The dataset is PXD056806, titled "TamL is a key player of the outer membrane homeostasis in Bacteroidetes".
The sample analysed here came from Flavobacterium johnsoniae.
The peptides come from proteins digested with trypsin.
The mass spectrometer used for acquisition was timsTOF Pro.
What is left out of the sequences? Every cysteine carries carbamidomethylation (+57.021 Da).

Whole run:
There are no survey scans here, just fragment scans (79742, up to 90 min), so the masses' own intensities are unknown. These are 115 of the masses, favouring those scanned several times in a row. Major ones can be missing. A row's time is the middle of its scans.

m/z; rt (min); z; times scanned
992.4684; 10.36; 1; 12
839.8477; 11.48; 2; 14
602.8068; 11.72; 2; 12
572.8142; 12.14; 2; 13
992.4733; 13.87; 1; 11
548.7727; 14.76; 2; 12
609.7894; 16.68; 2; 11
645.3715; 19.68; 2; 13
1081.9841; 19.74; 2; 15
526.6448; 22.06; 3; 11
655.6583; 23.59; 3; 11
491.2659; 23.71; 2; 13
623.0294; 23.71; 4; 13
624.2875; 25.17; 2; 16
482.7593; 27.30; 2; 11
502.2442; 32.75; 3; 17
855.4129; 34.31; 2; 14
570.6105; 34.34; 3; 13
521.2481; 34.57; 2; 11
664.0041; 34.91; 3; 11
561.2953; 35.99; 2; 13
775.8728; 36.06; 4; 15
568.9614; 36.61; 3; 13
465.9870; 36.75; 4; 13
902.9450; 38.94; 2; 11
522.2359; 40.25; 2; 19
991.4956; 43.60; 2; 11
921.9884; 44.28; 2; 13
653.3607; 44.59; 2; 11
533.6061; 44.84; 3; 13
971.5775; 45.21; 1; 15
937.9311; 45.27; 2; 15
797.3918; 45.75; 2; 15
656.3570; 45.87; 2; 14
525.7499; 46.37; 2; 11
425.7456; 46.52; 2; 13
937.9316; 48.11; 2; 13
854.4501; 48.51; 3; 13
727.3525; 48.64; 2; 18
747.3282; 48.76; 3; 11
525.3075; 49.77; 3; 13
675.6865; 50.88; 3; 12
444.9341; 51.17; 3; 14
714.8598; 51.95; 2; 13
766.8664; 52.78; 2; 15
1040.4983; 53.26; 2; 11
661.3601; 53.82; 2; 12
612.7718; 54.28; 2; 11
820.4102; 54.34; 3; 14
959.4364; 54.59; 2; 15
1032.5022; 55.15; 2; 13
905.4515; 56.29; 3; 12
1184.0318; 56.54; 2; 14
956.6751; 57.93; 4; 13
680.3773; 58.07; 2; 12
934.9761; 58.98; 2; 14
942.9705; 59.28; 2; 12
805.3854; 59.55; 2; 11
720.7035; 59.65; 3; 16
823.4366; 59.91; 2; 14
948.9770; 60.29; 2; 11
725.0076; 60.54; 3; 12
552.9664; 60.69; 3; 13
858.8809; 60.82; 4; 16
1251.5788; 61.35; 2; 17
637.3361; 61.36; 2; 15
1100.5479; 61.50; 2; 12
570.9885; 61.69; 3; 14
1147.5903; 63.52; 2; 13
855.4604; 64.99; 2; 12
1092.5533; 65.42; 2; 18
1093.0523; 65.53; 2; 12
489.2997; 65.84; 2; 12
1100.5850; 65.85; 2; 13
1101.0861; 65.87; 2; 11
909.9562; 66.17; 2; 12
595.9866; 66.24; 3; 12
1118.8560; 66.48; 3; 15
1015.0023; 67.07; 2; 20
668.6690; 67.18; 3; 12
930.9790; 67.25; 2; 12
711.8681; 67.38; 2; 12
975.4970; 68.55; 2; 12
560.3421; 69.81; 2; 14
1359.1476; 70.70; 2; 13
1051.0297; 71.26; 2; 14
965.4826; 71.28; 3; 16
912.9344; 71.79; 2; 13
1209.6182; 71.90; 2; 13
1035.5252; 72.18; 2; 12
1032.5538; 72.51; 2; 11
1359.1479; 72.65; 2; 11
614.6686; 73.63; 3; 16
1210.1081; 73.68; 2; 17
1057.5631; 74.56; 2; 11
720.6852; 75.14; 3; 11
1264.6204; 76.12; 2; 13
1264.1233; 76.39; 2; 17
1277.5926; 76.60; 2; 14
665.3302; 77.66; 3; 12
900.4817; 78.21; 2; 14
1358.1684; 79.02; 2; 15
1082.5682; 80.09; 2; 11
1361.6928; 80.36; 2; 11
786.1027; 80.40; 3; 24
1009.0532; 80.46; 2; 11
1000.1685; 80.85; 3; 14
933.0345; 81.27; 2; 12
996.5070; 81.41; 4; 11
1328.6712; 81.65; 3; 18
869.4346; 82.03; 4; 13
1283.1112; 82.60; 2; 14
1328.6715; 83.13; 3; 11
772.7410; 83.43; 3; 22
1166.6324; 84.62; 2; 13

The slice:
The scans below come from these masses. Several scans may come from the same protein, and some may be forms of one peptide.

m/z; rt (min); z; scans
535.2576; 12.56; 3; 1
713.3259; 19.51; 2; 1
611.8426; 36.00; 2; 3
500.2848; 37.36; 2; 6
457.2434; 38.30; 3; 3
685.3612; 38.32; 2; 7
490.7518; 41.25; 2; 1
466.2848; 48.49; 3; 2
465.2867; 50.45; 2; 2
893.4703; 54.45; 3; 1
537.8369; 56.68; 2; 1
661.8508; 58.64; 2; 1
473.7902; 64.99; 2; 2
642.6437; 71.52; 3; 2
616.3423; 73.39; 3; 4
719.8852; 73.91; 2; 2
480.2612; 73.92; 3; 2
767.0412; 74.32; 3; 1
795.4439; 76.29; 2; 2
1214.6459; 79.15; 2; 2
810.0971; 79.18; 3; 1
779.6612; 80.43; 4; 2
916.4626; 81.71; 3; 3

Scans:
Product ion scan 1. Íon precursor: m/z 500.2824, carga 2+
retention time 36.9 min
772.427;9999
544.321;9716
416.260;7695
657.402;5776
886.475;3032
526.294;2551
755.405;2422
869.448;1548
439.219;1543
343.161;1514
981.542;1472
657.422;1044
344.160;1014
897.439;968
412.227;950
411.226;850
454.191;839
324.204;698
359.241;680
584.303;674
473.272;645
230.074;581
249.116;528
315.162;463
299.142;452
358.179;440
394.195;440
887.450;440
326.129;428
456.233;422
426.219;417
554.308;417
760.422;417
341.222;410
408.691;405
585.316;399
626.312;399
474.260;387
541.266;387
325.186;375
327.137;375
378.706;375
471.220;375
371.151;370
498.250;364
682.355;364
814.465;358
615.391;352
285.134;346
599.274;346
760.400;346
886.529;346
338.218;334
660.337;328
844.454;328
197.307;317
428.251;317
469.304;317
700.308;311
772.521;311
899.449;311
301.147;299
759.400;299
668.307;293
Best candidate: LNDLQGALR, probability 0.99
Peak assignments: y(7) = 772.43, y(5) = 544.32, y(4) = 416.26, y(6) = 657.40, y(8) = 886.48, y(7)-17 = 755.41, y(8)-17 = 869.45, b(4)-17 = 439.22, b(3) = 343.16, y(3) = 359.24, b(5) = 584.30, int. ND = 230.07, a(3) = 315.16, b(3)-17 = 326.13, int. NDLQ = 471.22

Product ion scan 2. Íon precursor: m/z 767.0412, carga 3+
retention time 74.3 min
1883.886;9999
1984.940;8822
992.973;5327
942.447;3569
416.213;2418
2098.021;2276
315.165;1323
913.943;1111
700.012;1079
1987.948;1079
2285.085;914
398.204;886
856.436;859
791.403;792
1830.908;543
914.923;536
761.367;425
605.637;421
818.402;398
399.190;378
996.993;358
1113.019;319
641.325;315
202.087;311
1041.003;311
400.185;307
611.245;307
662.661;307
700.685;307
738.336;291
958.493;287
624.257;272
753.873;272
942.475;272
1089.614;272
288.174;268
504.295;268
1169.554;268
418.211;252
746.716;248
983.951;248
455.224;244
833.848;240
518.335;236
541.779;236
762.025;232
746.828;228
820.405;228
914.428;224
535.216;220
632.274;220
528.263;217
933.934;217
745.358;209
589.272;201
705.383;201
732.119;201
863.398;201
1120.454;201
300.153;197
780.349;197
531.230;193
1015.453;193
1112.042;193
Best candidate: SNITGDMNIAIDHVEGELTNR, probability 0.90
Peak assignments: y(17) = 1883.89, y(18) = 1984.94, y(18)^2 = 992.97, y(17)^2 = 942.45, b(4) = 416.21, y(19) = 2098.02, b(3) = 315.17, y(16)^2 = 913.94, y(19)^3 = 700.01, b(4)-18 = 398.20, y(15)^2 = 856.44, p-17^3 = 761.37, y(7) = 818.40, b(4)-17 = 399.19, y(19)-17^2 = 1041.00, y(10) = 1169.55, b(5)-18 = 455.22, y(17)-17^2 = 933.93, int. AID = 300.15

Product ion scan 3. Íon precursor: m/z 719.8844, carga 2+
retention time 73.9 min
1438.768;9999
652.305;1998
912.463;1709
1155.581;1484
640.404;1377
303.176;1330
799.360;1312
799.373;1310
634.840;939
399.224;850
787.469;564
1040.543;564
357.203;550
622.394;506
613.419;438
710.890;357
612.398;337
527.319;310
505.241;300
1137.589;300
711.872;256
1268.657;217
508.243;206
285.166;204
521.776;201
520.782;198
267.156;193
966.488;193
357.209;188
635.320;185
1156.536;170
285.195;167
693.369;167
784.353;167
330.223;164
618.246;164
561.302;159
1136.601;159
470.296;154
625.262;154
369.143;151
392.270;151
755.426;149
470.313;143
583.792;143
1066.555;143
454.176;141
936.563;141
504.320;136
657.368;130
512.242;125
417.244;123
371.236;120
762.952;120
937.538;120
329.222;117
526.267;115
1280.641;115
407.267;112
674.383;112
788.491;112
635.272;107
Best candidate: GIIDKLFFSDQR, probability 0.99
Peak assignments: p = 1438.77, y(5) = 652.31, y(7) = 912.46, y(9) = 1155.58, b(6) = 640.40, y(2) = 303.18, y(6) = 799.37, y(10)^2 = 634.84, b(4) = 399.22, b(7) = 787.47, y(8) = 1040.54, b(6)-18 = 622.39, p-18^2 = 710.89, b(5) = 527.32, y(4) = 505.24, y(9)-18 = 1137.59, y(10) = 1268.66, y(2)-18 = 285.17, y(8)^2 = 520.78, b(10) = 1136.60, int. IIDK = 470.30, y(5)-17 = 635.27

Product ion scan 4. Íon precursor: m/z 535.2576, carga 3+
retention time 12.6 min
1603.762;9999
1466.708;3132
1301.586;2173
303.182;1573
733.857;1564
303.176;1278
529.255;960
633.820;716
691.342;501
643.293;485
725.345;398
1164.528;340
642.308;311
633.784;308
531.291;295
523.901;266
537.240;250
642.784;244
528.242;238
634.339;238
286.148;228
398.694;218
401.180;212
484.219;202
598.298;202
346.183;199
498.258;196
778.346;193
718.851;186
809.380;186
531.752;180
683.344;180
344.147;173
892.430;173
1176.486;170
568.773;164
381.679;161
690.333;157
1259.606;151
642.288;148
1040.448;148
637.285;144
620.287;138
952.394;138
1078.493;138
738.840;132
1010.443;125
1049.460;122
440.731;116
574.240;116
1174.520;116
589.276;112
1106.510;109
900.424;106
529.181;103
Best candidate: HSNVSNRYDLDQR, probability 0.90
Peak assignments: p = 1603.76, y(12) = 1466.71, b(11) = 1301.59, y(12)^2 = 733.86, y(2) = 303.18, p-18^3 = 529.26, y(12)-17^2 = 725.35, y(4) = 531.29, b(9)^2 = 537.24, b(11)-17^2 = 642.78, b(9)-18^2 = 528.24, y(2)-17 = 286.15, y(3)-17 = 401.18, b(7)-17 = 778.35, y(6) = 809.38, y(8)-17^2 = 531.75, int. DLD = 344.15, y(11)^2 = 690.33, b(11)-18^2 = 642.29

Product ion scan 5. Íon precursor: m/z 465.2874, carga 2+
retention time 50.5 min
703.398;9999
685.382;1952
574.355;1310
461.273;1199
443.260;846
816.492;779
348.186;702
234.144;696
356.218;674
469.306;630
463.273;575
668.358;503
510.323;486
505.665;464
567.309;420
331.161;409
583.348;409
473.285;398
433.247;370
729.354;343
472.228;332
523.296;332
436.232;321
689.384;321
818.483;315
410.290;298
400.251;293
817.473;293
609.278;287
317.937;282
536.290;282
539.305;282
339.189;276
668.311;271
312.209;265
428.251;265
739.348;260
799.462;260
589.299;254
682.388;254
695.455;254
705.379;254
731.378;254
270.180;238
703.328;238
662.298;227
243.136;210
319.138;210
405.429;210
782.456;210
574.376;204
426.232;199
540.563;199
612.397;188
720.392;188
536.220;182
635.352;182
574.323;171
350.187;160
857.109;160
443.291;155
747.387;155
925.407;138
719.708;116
Best candidate: LIELINSK, probability 0.98
Peak assignments: y(6) = 703.40, y(6)-18 = 685.38, y(5) = 574.36, y(4) = 461.27, y(4)-18 = 443.26, y(7) = 816.49, y(3) = 348.19, y(2) = 234.14, b(3) = 356.22, b(4) = 469.31, y(3)-17 = 331.16, int. LINS = 428.25, y(7)-17 = 799.46, int. IE = 243.14

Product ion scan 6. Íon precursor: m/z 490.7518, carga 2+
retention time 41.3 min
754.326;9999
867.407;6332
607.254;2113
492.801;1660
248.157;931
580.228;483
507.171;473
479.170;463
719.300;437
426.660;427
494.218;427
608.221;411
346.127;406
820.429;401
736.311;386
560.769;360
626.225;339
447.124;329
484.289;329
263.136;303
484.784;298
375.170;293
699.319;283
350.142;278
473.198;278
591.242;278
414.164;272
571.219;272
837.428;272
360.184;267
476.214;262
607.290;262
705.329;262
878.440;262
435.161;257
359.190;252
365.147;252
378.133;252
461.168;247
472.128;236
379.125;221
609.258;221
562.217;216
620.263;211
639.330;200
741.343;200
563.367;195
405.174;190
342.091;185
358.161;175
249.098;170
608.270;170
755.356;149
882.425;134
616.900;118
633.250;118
Best candidate: ILFDDETK, probability 0.75 / other, probability 0.25
Peak assignments: y(6) = 754.33, y(7) = 867.41, y(5) = 607.25, y(2) = 248.16, int. FDDE = 507.17, int. DET = 346.13, y(6)-18 = 736.31, y(3)-18 = 359.19

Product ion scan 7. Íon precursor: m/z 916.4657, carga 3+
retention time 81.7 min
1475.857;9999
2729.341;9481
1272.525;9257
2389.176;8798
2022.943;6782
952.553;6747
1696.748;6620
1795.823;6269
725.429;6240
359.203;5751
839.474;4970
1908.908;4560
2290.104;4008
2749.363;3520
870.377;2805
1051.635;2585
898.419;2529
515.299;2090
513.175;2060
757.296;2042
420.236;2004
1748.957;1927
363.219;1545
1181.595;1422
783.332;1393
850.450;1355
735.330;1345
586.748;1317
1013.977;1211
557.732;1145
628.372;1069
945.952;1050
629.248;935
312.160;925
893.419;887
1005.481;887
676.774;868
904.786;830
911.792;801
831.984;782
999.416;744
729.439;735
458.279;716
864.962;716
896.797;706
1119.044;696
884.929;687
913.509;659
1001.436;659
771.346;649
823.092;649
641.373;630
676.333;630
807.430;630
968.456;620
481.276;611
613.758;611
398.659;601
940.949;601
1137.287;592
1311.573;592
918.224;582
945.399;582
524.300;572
Best candidate: HEDMPFLEDGTPVDIVLNPLGVPSR, probability 0.99
Peak assignments: y(14) = 1475.86, b(11) = 1272.53, b(22) = 2389.18, b(18) = 2022.94, y(9) = 952.55, b(15) = 1696.75, b(16) = 1795.82, y(7) = 725.43, y(3) = 359.20, y(8) = 839.47, b(17) = 1908.91, b(21) = 2290.10, b(7) = 870.38, y(10) = 1051.64, b(16)^2 = 898.42, y(5) = 515.30, b(4) = 513.18, b(6) = 757.30, y(8)^2 = 420.24, y(17) = 1748.96, y(7)^2 = 363.22, b(14)-18^2 = 783.33, b(9)^2 = 557.73, y(6) = 628.37, b(17)-18^2 = 945.95, b(8) = 999.42, y(4) = 458.28

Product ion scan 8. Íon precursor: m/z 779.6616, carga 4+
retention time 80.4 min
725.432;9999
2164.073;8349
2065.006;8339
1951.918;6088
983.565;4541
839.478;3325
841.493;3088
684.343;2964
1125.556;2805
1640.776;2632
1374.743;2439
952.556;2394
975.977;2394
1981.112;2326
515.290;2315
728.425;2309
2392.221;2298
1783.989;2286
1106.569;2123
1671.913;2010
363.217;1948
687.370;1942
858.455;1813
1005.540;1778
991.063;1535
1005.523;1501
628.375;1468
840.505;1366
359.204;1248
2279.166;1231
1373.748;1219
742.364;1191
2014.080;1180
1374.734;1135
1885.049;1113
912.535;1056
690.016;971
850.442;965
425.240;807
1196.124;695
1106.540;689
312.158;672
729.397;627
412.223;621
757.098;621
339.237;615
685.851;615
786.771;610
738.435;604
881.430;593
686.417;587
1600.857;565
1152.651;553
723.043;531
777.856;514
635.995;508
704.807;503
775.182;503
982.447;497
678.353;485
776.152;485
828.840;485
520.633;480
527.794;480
Relative to scan 7, the neutral mass is about 368.24 Da heavier. Recurring here: that scan's y(3), y(5), y(6), y(7), y(7)^2, y(8) and y(9). Moved by the same mass: that scan's b(4) to 881.43 (b(7) here), b(6) to 1125.56 (b(9) here), b(11) to 1640.78 (b(14) here), b(15) to 2065.01 (b(18) here), b(16) to 2164.07 (b(19) here).
Best candidate: IVRHEDMPFLEDGTPVDIVLNPLGVPSR, probability 0.90
Peak assignments: y(7) = 725.43, b(19) = 2164.07, b(18) = 2065.01, b(17) = 1951.92, y(8) = 839.48, b(11)^2 = 684.34, b(9) = 1125.56, b(14) = 1640.78, y(9) = 952.56, y(5) = 515.29, y(7)^2 = 363.22, y(6) = 628.38, y(3) = 359.20, int. PVDI = 425.24, int. PVD = 312.16, y(14)^2 = 738.44, b(7) = 881.43

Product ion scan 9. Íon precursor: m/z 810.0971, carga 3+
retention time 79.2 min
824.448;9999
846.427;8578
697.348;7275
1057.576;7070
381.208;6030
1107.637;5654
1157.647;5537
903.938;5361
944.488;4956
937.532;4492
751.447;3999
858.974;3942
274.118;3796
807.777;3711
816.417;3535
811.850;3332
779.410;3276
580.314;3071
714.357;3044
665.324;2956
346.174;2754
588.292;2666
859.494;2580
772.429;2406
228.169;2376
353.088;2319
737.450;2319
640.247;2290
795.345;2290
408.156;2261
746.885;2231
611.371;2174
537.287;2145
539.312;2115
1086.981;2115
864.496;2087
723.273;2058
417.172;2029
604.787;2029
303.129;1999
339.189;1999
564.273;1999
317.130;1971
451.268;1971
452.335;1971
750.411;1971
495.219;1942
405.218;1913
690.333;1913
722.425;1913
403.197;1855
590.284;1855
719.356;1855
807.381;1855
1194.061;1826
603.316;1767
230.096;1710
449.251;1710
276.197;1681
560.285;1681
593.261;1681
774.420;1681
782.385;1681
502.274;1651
Best candidate: LCPIETPEGPNIGLISSLGVYAK, probability 0.90
Peak assignments: y(8) = 824.45, y(3) = 381.21, y(11) = 1107.64, y(9) = 937.53, b(2) = 274.12, b(6) = 714.36

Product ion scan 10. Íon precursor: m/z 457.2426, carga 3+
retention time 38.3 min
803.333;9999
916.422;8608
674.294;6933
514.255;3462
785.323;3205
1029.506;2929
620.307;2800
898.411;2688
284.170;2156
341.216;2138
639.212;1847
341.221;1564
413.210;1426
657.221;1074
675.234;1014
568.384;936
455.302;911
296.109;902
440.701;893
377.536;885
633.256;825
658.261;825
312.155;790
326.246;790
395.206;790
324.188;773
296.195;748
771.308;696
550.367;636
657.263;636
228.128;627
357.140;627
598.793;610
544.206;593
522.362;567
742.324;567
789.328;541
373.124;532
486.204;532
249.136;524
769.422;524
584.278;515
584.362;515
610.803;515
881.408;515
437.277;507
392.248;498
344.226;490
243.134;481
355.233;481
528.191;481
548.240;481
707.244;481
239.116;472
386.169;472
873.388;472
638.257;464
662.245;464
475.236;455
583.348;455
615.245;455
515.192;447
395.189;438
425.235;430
Best candidate: IQVILECTEHK, probability 0.99
Peak assignments: y(6) = 803.33, y(7) = 916.42, y(5) = 674.29, y(4) = 514.26, y(6)-18 = 785.32, y(8) = 1029.51, y(10)-17^2 = 620.31, y(7)-18 = 898.41, y(2) = 284.17, b(3) = 341.22, y(3) = 413.21, y(3)-18 = 395.21, b(3)-17 = 324.19, b(5)-17 = 550.37, y(5)-17 = 657.26, b(4)-17 = 437.28, int. LE = 243.13

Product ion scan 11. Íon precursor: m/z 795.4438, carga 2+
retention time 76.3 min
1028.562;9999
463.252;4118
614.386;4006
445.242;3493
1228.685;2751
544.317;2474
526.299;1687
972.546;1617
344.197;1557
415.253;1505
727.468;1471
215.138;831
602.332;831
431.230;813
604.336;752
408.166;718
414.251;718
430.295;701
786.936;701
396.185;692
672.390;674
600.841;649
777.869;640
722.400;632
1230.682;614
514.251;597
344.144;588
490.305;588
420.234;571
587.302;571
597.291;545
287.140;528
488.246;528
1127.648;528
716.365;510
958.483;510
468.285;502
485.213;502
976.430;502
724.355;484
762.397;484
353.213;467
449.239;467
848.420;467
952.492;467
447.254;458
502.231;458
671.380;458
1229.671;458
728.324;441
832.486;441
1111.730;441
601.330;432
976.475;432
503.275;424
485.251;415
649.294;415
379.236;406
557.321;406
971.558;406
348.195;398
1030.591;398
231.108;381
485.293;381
Best candidate: FTITVGDELPSGILK, probability 0.99
Peak assignments: y(10) = 1028.56, b(4) = 463.25, y(6) = 614.39, b(4)-18 = 445.24, y(12) = 1228.69, b(5)-18 = 544.32, b(3)-18 = 344.20, int. TITV = 415.25, y(7) = 727.47, int. TI = 215.14, y(4) = 430.30, p-17^2 = 786.94, y(11) = 1127.65, b(7)-18 = 716.37, b(9)-18 = 958.48, y(13)^2 = 671.38, b(6)-18 = 601.33, y(9) = 971.56, b(2)-18 = 231.11

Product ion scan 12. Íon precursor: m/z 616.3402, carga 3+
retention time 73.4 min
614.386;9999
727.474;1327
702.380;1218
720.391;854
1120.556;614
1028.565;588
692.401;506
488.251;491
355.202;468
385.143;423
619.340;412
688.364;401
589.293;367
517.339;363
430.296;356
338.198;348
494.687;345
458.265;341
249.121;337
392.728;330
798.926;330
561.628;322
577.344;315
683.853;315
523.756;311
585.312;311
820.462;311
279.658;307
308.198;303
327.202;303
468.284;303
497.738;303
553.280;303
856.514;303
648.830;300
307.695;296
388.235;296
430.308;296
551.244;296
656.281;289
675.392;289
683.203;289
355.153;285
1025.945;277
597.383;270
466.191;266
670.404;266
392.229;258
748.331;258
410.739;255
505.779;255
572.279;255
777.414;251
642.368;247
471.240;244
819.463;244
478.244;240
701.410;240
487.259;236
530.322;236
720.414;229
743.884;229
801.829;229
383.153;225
Against scan 11, the neutral mass is about 257.13 Da heavier. Shared peaks include that scan's y(6), y(7) and y(10). Moved by the same mass: scan 11's b(4) to 720.39 (b(6) here).
Best candidate: EKFTITVGDELPSGILK, probability 0.99
Peak assignments: y(6) = 614.39, y(7) = 727.47, b(6)-18 = 702.38, b(6) = 720.39, b(10) = 1120.56, y(10) = 1028.57, a(6) = 692.40, b(4)-18 = 488.25, b(5) = 619.34, y(5) = 517.34, int. PSGIL = 468.28, y(8) = 856.51, y(6)^2 = 307.70, y(4) = 430.31, y(10)-18^2 = 505.78, b(7) = 819.46, b(9)-18^2 = 487.26

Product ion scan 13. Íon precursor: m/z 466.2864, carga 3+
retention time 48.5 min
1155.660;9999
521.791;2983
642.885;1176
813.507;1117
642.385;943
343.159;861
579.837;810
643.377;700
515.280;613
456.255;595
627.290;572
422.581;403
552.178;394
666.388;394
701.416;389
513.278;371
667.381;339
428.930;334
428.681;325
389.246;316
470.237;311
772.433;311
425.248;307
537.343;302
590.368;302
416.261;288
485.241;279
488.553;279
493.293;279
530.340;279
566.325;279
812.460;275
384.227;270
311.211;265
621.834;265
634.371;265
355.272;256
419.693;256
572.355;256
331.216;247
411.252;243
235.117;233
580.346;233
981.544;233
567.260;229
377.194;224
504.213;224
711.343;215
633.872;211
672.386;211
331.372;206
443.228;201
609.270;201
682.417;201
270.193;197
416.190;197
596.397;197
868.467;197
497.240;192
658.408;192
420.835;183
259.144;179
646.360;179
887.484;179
Best candidate: IKLNDLQGALRR, probability 0.99
Peak assignments: y(10) = 1155.66, y(9)^2 = 521.79, y(11)^2 iso1 = 642.89, y(7) = 813.51, y(11)^2 = 642.39, int. LND = 343.16, y(8)-17^2 = 456.26, y(9)-17^2 = 513.28, b(5)-18 = 566.33, y(11)-17^2 iso1 = 634.37, b(3) = 355.27, y(5) = 572.36, y(2) = 331.22, y(11)-17^2 = 633.87, int. LR = 270.19

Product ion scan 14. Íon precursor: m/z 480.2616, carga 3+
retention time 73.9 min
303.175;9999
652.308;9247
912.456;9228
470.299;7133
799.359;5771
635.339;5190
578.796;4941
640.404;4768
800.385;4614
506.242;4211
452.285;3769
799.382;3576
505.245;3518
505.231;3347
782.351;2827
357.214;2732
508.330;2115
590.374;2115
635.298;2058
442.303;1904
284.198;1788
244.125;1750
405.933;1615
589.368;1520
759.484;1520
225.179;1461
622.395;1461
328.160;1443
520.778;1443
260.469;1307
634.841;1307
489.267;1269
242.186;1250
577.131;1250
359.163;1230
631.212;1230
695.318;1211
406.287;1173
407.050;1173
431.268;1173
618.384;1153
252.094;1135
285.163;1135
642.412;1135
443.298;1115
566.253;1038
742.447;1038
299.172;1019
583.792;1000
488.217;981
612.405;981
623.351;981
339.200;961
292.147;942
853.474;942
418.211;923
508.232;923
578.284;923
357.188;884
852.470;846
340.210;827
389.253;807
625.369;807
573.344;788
The same neutral mass as scan 3, in a different charge state and at about the same time. Shared peaks include scan 3's b(6), y(2), y(4), y(5), y(6), y(7), y(8)^2 and y(10)^2.
Best candidate: GIIDKLFFSDQR, probability 0.99
Peak assignments: y(2) = 303.18, y(5) = 652.31, y(7) = 912.46, int. IIDK = 470.30, b(6) = 640.40, y(6) = 799.38, y(4) = 505.23, y(6)-17 = 782.35, int. IDK = 357.21, b(3) = 284.20, b(6)-18 = 622.40, y(8)^2 = 520.78, y(10)^2 = 634.84, y(4)-17 = 488.22, a(6) = 612.41, y(3) = 418.21, y(9)^2 = 578.28, int. KLF = 389.25

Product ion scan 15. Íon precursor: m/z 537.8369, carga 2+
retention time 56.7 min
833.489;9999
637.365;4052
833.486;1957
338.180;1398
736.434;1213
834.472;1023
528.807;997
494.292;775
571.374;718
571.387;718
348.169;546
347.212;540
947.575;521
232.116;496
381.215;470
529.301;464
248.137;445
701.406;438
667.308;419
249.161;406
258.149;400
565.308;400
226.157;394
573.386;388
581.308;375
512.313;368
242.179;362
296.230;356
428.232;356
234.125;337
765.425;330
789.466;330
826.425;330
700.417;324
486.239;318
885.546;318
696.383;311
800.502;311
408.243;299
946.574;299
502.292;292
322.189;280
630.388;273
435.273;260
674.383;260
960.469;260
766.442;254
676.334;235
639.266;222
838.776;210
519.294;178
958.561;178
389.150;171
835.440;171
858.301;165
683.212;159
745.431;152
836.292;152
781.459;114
Best candidate: KLPVTTLFR, probability 0.99
Peak assignments: y(7) = 833.49, y(5) = 637.37, y(6) = 736.43, y(7)-18^2 = 408.24, y(8) = 946.57, y(2) = 322.19, y(3) = 435.27, y(4)-17 = 519.29

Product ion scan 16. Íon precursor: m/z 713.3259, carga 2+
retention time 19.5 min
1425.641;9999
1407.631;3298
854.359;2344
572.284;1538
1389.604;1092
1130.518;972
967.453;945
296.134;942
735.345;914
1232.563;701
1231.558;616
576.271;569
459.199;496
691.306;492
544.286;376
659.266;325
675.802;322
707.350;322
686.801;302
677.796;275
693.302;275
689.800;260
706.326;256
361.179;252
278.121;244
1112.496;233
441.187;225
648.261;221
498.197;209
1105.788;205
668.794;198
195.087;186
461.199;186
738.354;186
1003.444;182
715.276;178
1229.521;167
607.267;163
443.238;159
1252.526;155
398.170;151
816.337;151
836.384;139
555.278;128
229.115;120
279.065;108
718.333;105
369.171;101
Best candidate: GHTYLYDGGTGER, probability 0.99
Peak assignments: p = 1425.64, y(8) = 854.36, b(5) = 572.28, y(10) = 1130.52, y(9) = 967.45, b(3) = 296.13, b(6) = 735.35, y(11) iso1 = 1232.56, y(11) = 1231.56, y(6) = 576.27, b(4) = 459.20, y(7) = 691.31, a(5) = 544.29, y(12)-18^2 = 675.80, a(6) = 707.35, y(3) = 361.18, b(3)-18 = 278.12, y(10)-18 = 1112.50, b(4)-18 = 441.19, b(2) = 195.09, y(11)-18^2 = 607.27

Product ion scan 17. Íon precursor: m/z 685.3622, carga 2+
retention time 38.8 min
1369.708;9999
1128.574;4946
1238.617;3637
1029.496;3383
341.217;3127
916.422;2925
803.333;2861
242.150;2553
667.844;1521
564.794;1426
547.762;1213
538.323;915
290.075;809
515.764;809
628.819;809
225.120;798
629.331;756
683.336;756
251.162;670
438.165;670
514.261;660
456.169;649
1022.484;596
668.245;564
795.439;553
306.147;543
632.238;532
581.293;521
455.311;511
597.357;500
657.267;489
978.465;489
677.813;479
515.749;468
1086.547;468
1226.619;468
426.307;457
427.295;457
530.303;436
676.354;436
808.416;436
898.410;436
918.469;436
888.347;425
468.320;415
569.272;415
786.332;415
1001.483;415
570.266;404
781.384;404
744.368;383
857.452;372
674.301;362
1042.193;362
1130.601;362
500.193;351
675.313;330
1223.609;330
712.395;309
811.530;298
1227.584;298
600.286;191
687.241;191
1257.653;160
Same neutral mass as scan 10, in a different charge state and at about the same time. The peaks in common include that scan's b(3), y(4), y(5), y(6), y(7) and y(8).
Best candidate: IQVILECTEHK, probability 0.99
Peak assignments: p = 1369.71, y(9) = 1128.57, y(10)-18 = 1238.62, y(8) = 1029.50, b(3) = 341.22, y(7) = 916.42, y(6) = 803.33, b(2) = 242.15, y(9)^2 = 564.79, y(10)^2 = 628.82, b(2)-17 = 225.12, y(4) = 514.26, y(5)-17 = 657.27, b(9) = 1086.55, p-18^2 = 676.35, y(7)-18 = 898.41, y(5) = 674.30, b(10) = 1223.61

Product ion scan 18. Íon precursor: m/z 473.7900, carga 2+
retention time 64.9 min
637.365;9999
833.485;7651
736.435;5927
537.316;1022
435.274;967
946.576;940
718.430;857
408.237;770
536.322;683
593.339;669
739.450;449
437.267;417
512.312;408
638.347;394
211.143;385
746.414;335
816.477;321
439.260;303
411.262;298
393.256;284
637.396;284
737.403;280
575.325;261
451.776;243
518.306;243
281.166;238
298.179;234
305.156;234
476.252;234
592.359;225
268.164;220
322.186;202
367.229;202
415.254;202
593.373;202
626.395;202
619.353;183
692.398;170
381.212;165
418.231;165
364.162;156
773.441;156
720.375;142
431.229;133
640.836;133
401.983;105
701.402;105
Compared with scan 15, the neutral mass is about 128.09 Da lighter. Shared peaks include that scan's y(2), y(3), y(5), y(6) and y(7).
Best candidate: LPVTTLFR, probability 0.99
Peak assignments: y(5) = 637.37, y(7) = 833.49, y(6) = 736.44, y(3) = 435.27, p = 946.58, y(6)-18 = 718.43, y(7)-18^2 = 408.24, y(4) = 536.32, b(5) = 512.31, b(2) = 211.14, y(7)-17 = 816.48, b(4) = 411.26, b(4)-18 = 393.26, y(4)-18 = 518.31, int. PVT = 298.18, y(2)-17 = 305.16, y(2) = 322.19, int. VTTL = 415.25, y(5)-18 = 619.35

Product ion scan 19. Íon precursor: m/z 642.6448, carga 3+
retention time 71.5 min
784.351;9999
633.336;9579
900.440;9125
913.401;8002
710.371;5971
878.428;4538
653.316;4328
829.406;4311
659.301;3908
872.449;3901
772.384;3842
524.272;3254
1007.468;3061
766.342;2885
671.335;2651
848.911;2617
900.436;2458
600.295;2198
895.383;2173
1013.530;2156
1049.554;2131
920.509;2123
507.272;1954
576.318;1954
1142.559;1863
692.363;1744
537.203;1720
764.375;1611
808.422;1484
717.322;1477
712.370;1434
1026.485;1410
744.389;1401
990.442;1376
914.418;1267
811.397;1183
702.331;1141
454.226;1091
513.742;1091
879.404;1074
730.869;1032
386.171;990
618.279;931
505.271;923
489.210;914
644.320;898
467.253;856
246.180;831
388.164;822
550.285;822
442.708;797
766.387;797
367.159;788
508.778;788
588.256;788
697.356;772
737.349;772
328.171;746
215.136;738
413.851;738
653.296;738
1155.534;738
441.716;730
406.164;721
Best candidate: TQDKDALGALEMEFETK, probability 0.99
Peak assignments: y(6) = 784.35, b(9) = 900.44, y(7) = 913.40, y(5) = 653.32, b(8) = 829.41, b(6) = 659.30, a(9) = 872.45, b(7) = 772.38, y(4) = 524.27, y(6)-18 = 766.34, y(15)^2 = 848.91, y(7)-18 = 895.38, b(10) = 1013.53, b(10)^2 = 507.27, b(11) = 1142.56, int. EMEF = 537.20, y(8) = 1026.49, a(7) = 744.39, b(8)-18 = 811.40, y(8)^2 = 513.74, b(5) = 588.26, b(9)-18^2 = 441.72, int. EFE = 406.16

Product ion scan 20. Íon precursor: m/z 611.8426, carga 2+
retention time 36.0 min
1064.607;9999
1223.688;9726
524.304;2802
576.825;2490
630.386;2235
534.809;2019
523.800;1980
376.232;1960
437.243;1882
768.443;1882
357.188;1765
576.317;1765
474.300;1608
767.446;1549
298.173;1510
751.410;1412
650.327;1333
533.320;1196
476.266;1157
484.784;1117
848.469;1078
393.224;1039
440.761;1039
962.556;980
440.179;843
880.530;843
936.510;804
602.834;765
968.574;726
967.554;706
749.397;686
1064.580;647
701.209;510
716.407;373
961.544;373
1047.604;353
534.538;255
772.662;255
Best candidate: ASPSLHGVVLDK, probability 0.99
Peak assignments: y(10) = 1064.61, y(10)-17^2 = 524.30, y(6) = 630.39, y(10)-18^2 = 523.80, y(11)^2 = 576.32, y(4) = 474.30, y(7) = 767.45, b(7) = 650.33, b(9) = 848.47, int. HGVV = 393.22, y(8)^2 = 440.76, y(8) = 880.53, p-18^2 = 602.83, y(9) = 967.55, b(8) = 749.40, b(10) = 961.54, y(10)-17 = 1047.60

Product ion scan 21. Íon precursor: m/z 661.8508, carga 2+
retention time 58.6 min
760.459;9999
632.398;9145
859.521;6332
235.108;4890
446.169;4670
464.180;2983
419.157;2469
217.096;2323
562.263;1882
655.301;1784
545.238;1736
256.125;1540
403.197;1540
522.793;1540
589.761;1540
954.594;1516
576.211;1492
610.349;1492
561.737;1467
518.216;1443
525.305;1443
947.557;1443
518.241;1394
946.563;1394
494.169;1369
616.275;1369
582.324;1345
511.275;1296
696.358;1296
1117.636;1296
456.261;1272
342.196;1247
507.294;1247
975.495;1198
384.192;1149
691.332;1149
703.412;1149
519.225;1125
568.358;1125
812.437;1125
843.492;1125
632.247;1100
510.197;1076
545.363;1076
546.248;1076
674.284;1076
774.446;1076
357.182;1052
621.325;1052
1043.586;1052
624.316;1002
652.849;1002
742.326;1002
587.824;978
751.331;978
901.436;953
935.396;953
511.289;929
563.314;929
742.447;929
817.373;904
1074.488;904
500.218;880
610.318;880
Best candidate: FSLSNKEELQK, probability 0.30 / other, probability 0.70
Peak assignments: b(2) = 235.11, b(2)-18 = 217.10, y(8) = 975.50, y(6) = 774.45, p-18^2 = 652.85

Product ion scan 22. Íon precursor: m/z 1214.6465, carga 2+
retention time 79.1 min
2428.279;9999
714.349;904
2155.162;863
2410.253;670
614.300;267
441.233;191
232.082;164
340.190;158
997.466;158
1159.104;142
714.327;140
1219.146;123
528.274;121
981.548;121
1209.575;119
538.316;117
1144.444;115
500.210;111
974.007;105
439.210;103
Best candidate: LCPIETPEGPNIGLISSLGVYAK, probability 0.60 / other, probability 0.40
Peak assignments: p = 2428.28, b(6) = 714.35, y(21) = 2155.16, b(9) = 997.47

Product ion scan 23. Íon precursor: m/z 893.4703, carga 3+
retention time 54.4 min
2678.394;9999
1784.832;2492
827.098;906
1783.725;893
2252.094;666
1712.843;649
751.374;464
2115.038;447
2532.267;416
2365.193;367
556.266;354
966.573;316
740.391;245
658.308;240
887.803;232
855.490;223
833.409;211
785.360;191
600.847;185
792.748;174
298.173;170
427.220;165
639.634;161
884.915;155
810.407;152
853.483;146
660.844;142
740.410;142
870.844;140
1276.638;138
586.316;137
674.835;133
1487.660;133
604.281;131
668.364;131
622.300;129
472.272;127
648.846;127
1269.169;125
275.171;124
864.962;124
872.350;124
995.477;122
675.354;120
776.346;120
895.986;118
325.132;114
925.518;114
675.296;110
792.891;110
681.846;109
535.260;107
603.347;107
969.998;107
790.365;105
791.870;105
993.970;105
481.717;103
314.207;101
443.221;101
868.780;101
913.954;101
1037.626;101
Best candidate: SILLHKEDNNQADYAIIHNTLQK, probability 0.99
Peak assignments: p = 2678.39, y(19) = 2252.09, b(15) = 1712.84, y(18) = 2115.04, b(22) = 2532.27, y(20) = 2365.19, y(8) = 966.57, p-17^3 = 887.80, y(10)^2 = 600.85, y(7) = 853.48, y(6) = 740.41, y(5)-17 = 586.32, y(4)-17 = 472.27, y(2) = 275.17, y(5) = 603.35, b(17)^2 = 970.00, y(17)^2 = 993.97, b(3) = 314.21, y(9) = 1037.63
Probable co-eluting peptide: SPIEESFYDNAANLSK [z=2] - b(3) = 298.17, b(4) = 427.22, b(7) = 790.37, y(9) = 995.48, y(13) = 1487.66

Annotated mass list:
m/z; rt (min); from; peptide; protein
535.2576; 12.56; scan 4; HSNVSNRYDLDQR; Hypothetical lipoprotein (A5FAI4)
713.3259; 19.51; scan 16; GHTYLYDGGTGER; rpoB
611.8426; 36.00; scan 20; ASPSLHGVVLDK; rpoB
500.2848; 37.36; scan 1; LNDLQGALR; rpoB
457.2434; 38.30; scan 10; IQVILECTEHK; rpmG
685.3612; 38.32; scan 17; IQVILECTEHK; rpmG
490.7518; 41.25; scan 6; ILFDDETK (uncertain); Cytochrome oxidase maturation protein, cbb3-type (A0A1M7BFC0), if the peptide is right
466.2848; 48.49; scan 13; IKLNDLQGALRR; rpoB
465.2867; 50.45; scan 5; LIELINSK; rpoB
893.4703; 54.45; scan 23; SILLHKEDNNQADYAIIHNTLQK; rpoB
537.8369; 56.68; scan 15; KLPVTTLFR; rpoB
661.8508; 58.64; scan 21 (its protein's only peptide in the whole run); FSLSNKEELQK (only a guess); DUF4407 domain-containing protein (A5FAC8), if the peptide is right (rests on one peptide)
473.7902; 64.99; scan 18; LPVTTLFR; rpoB
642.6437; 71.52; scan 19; TQDKDALGALEMEFETK; rpoB
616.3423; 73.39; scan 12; EKFTITVGDELPSGILK; rpoB
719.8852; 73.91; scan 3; GIIDKLFFSDQR; rpoB
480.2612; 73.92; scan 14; GIIDKLFFSDQR; rpoB
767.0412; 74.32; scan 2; SNITGDMNIAIDHVEGELTNR; T9SS type A sorting domain-containing protein (A5FF99)
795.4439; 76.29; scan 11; FTITVGDELPSGILK; rpoB
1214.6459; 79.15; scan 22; LCPIETPEGPNIGLISSLGVYAK (uncertain); rpoB, if the peptide is right
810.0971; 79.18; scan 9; LCPIETPEGPNIGLISSLGVYAK; rpoB
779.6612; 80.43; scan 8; IVRHEDMPFLEDGTPVDIVLNPLGVPSR; rpoB
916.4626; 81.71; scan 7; HEDMPFLEDGTPVDIVLNPLGVPSR; rpoB

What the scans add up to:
- Scans 1, 3, 5, 7, 8, 9, 11, 12, 13, 14, 15, 16, 18, 19, 20 and 23: 15 peptides of DNA-directed RNA polymerase subunit beta (rpoB, A5FIJ3). These scans cover residues 197-205, 291-313, 343-354, 392-399, 518-540, 885-896, 910-926, 1003-1031, 1062-1089 and 1137-1149 of its 1270 residues. Scan 22 may belong here too.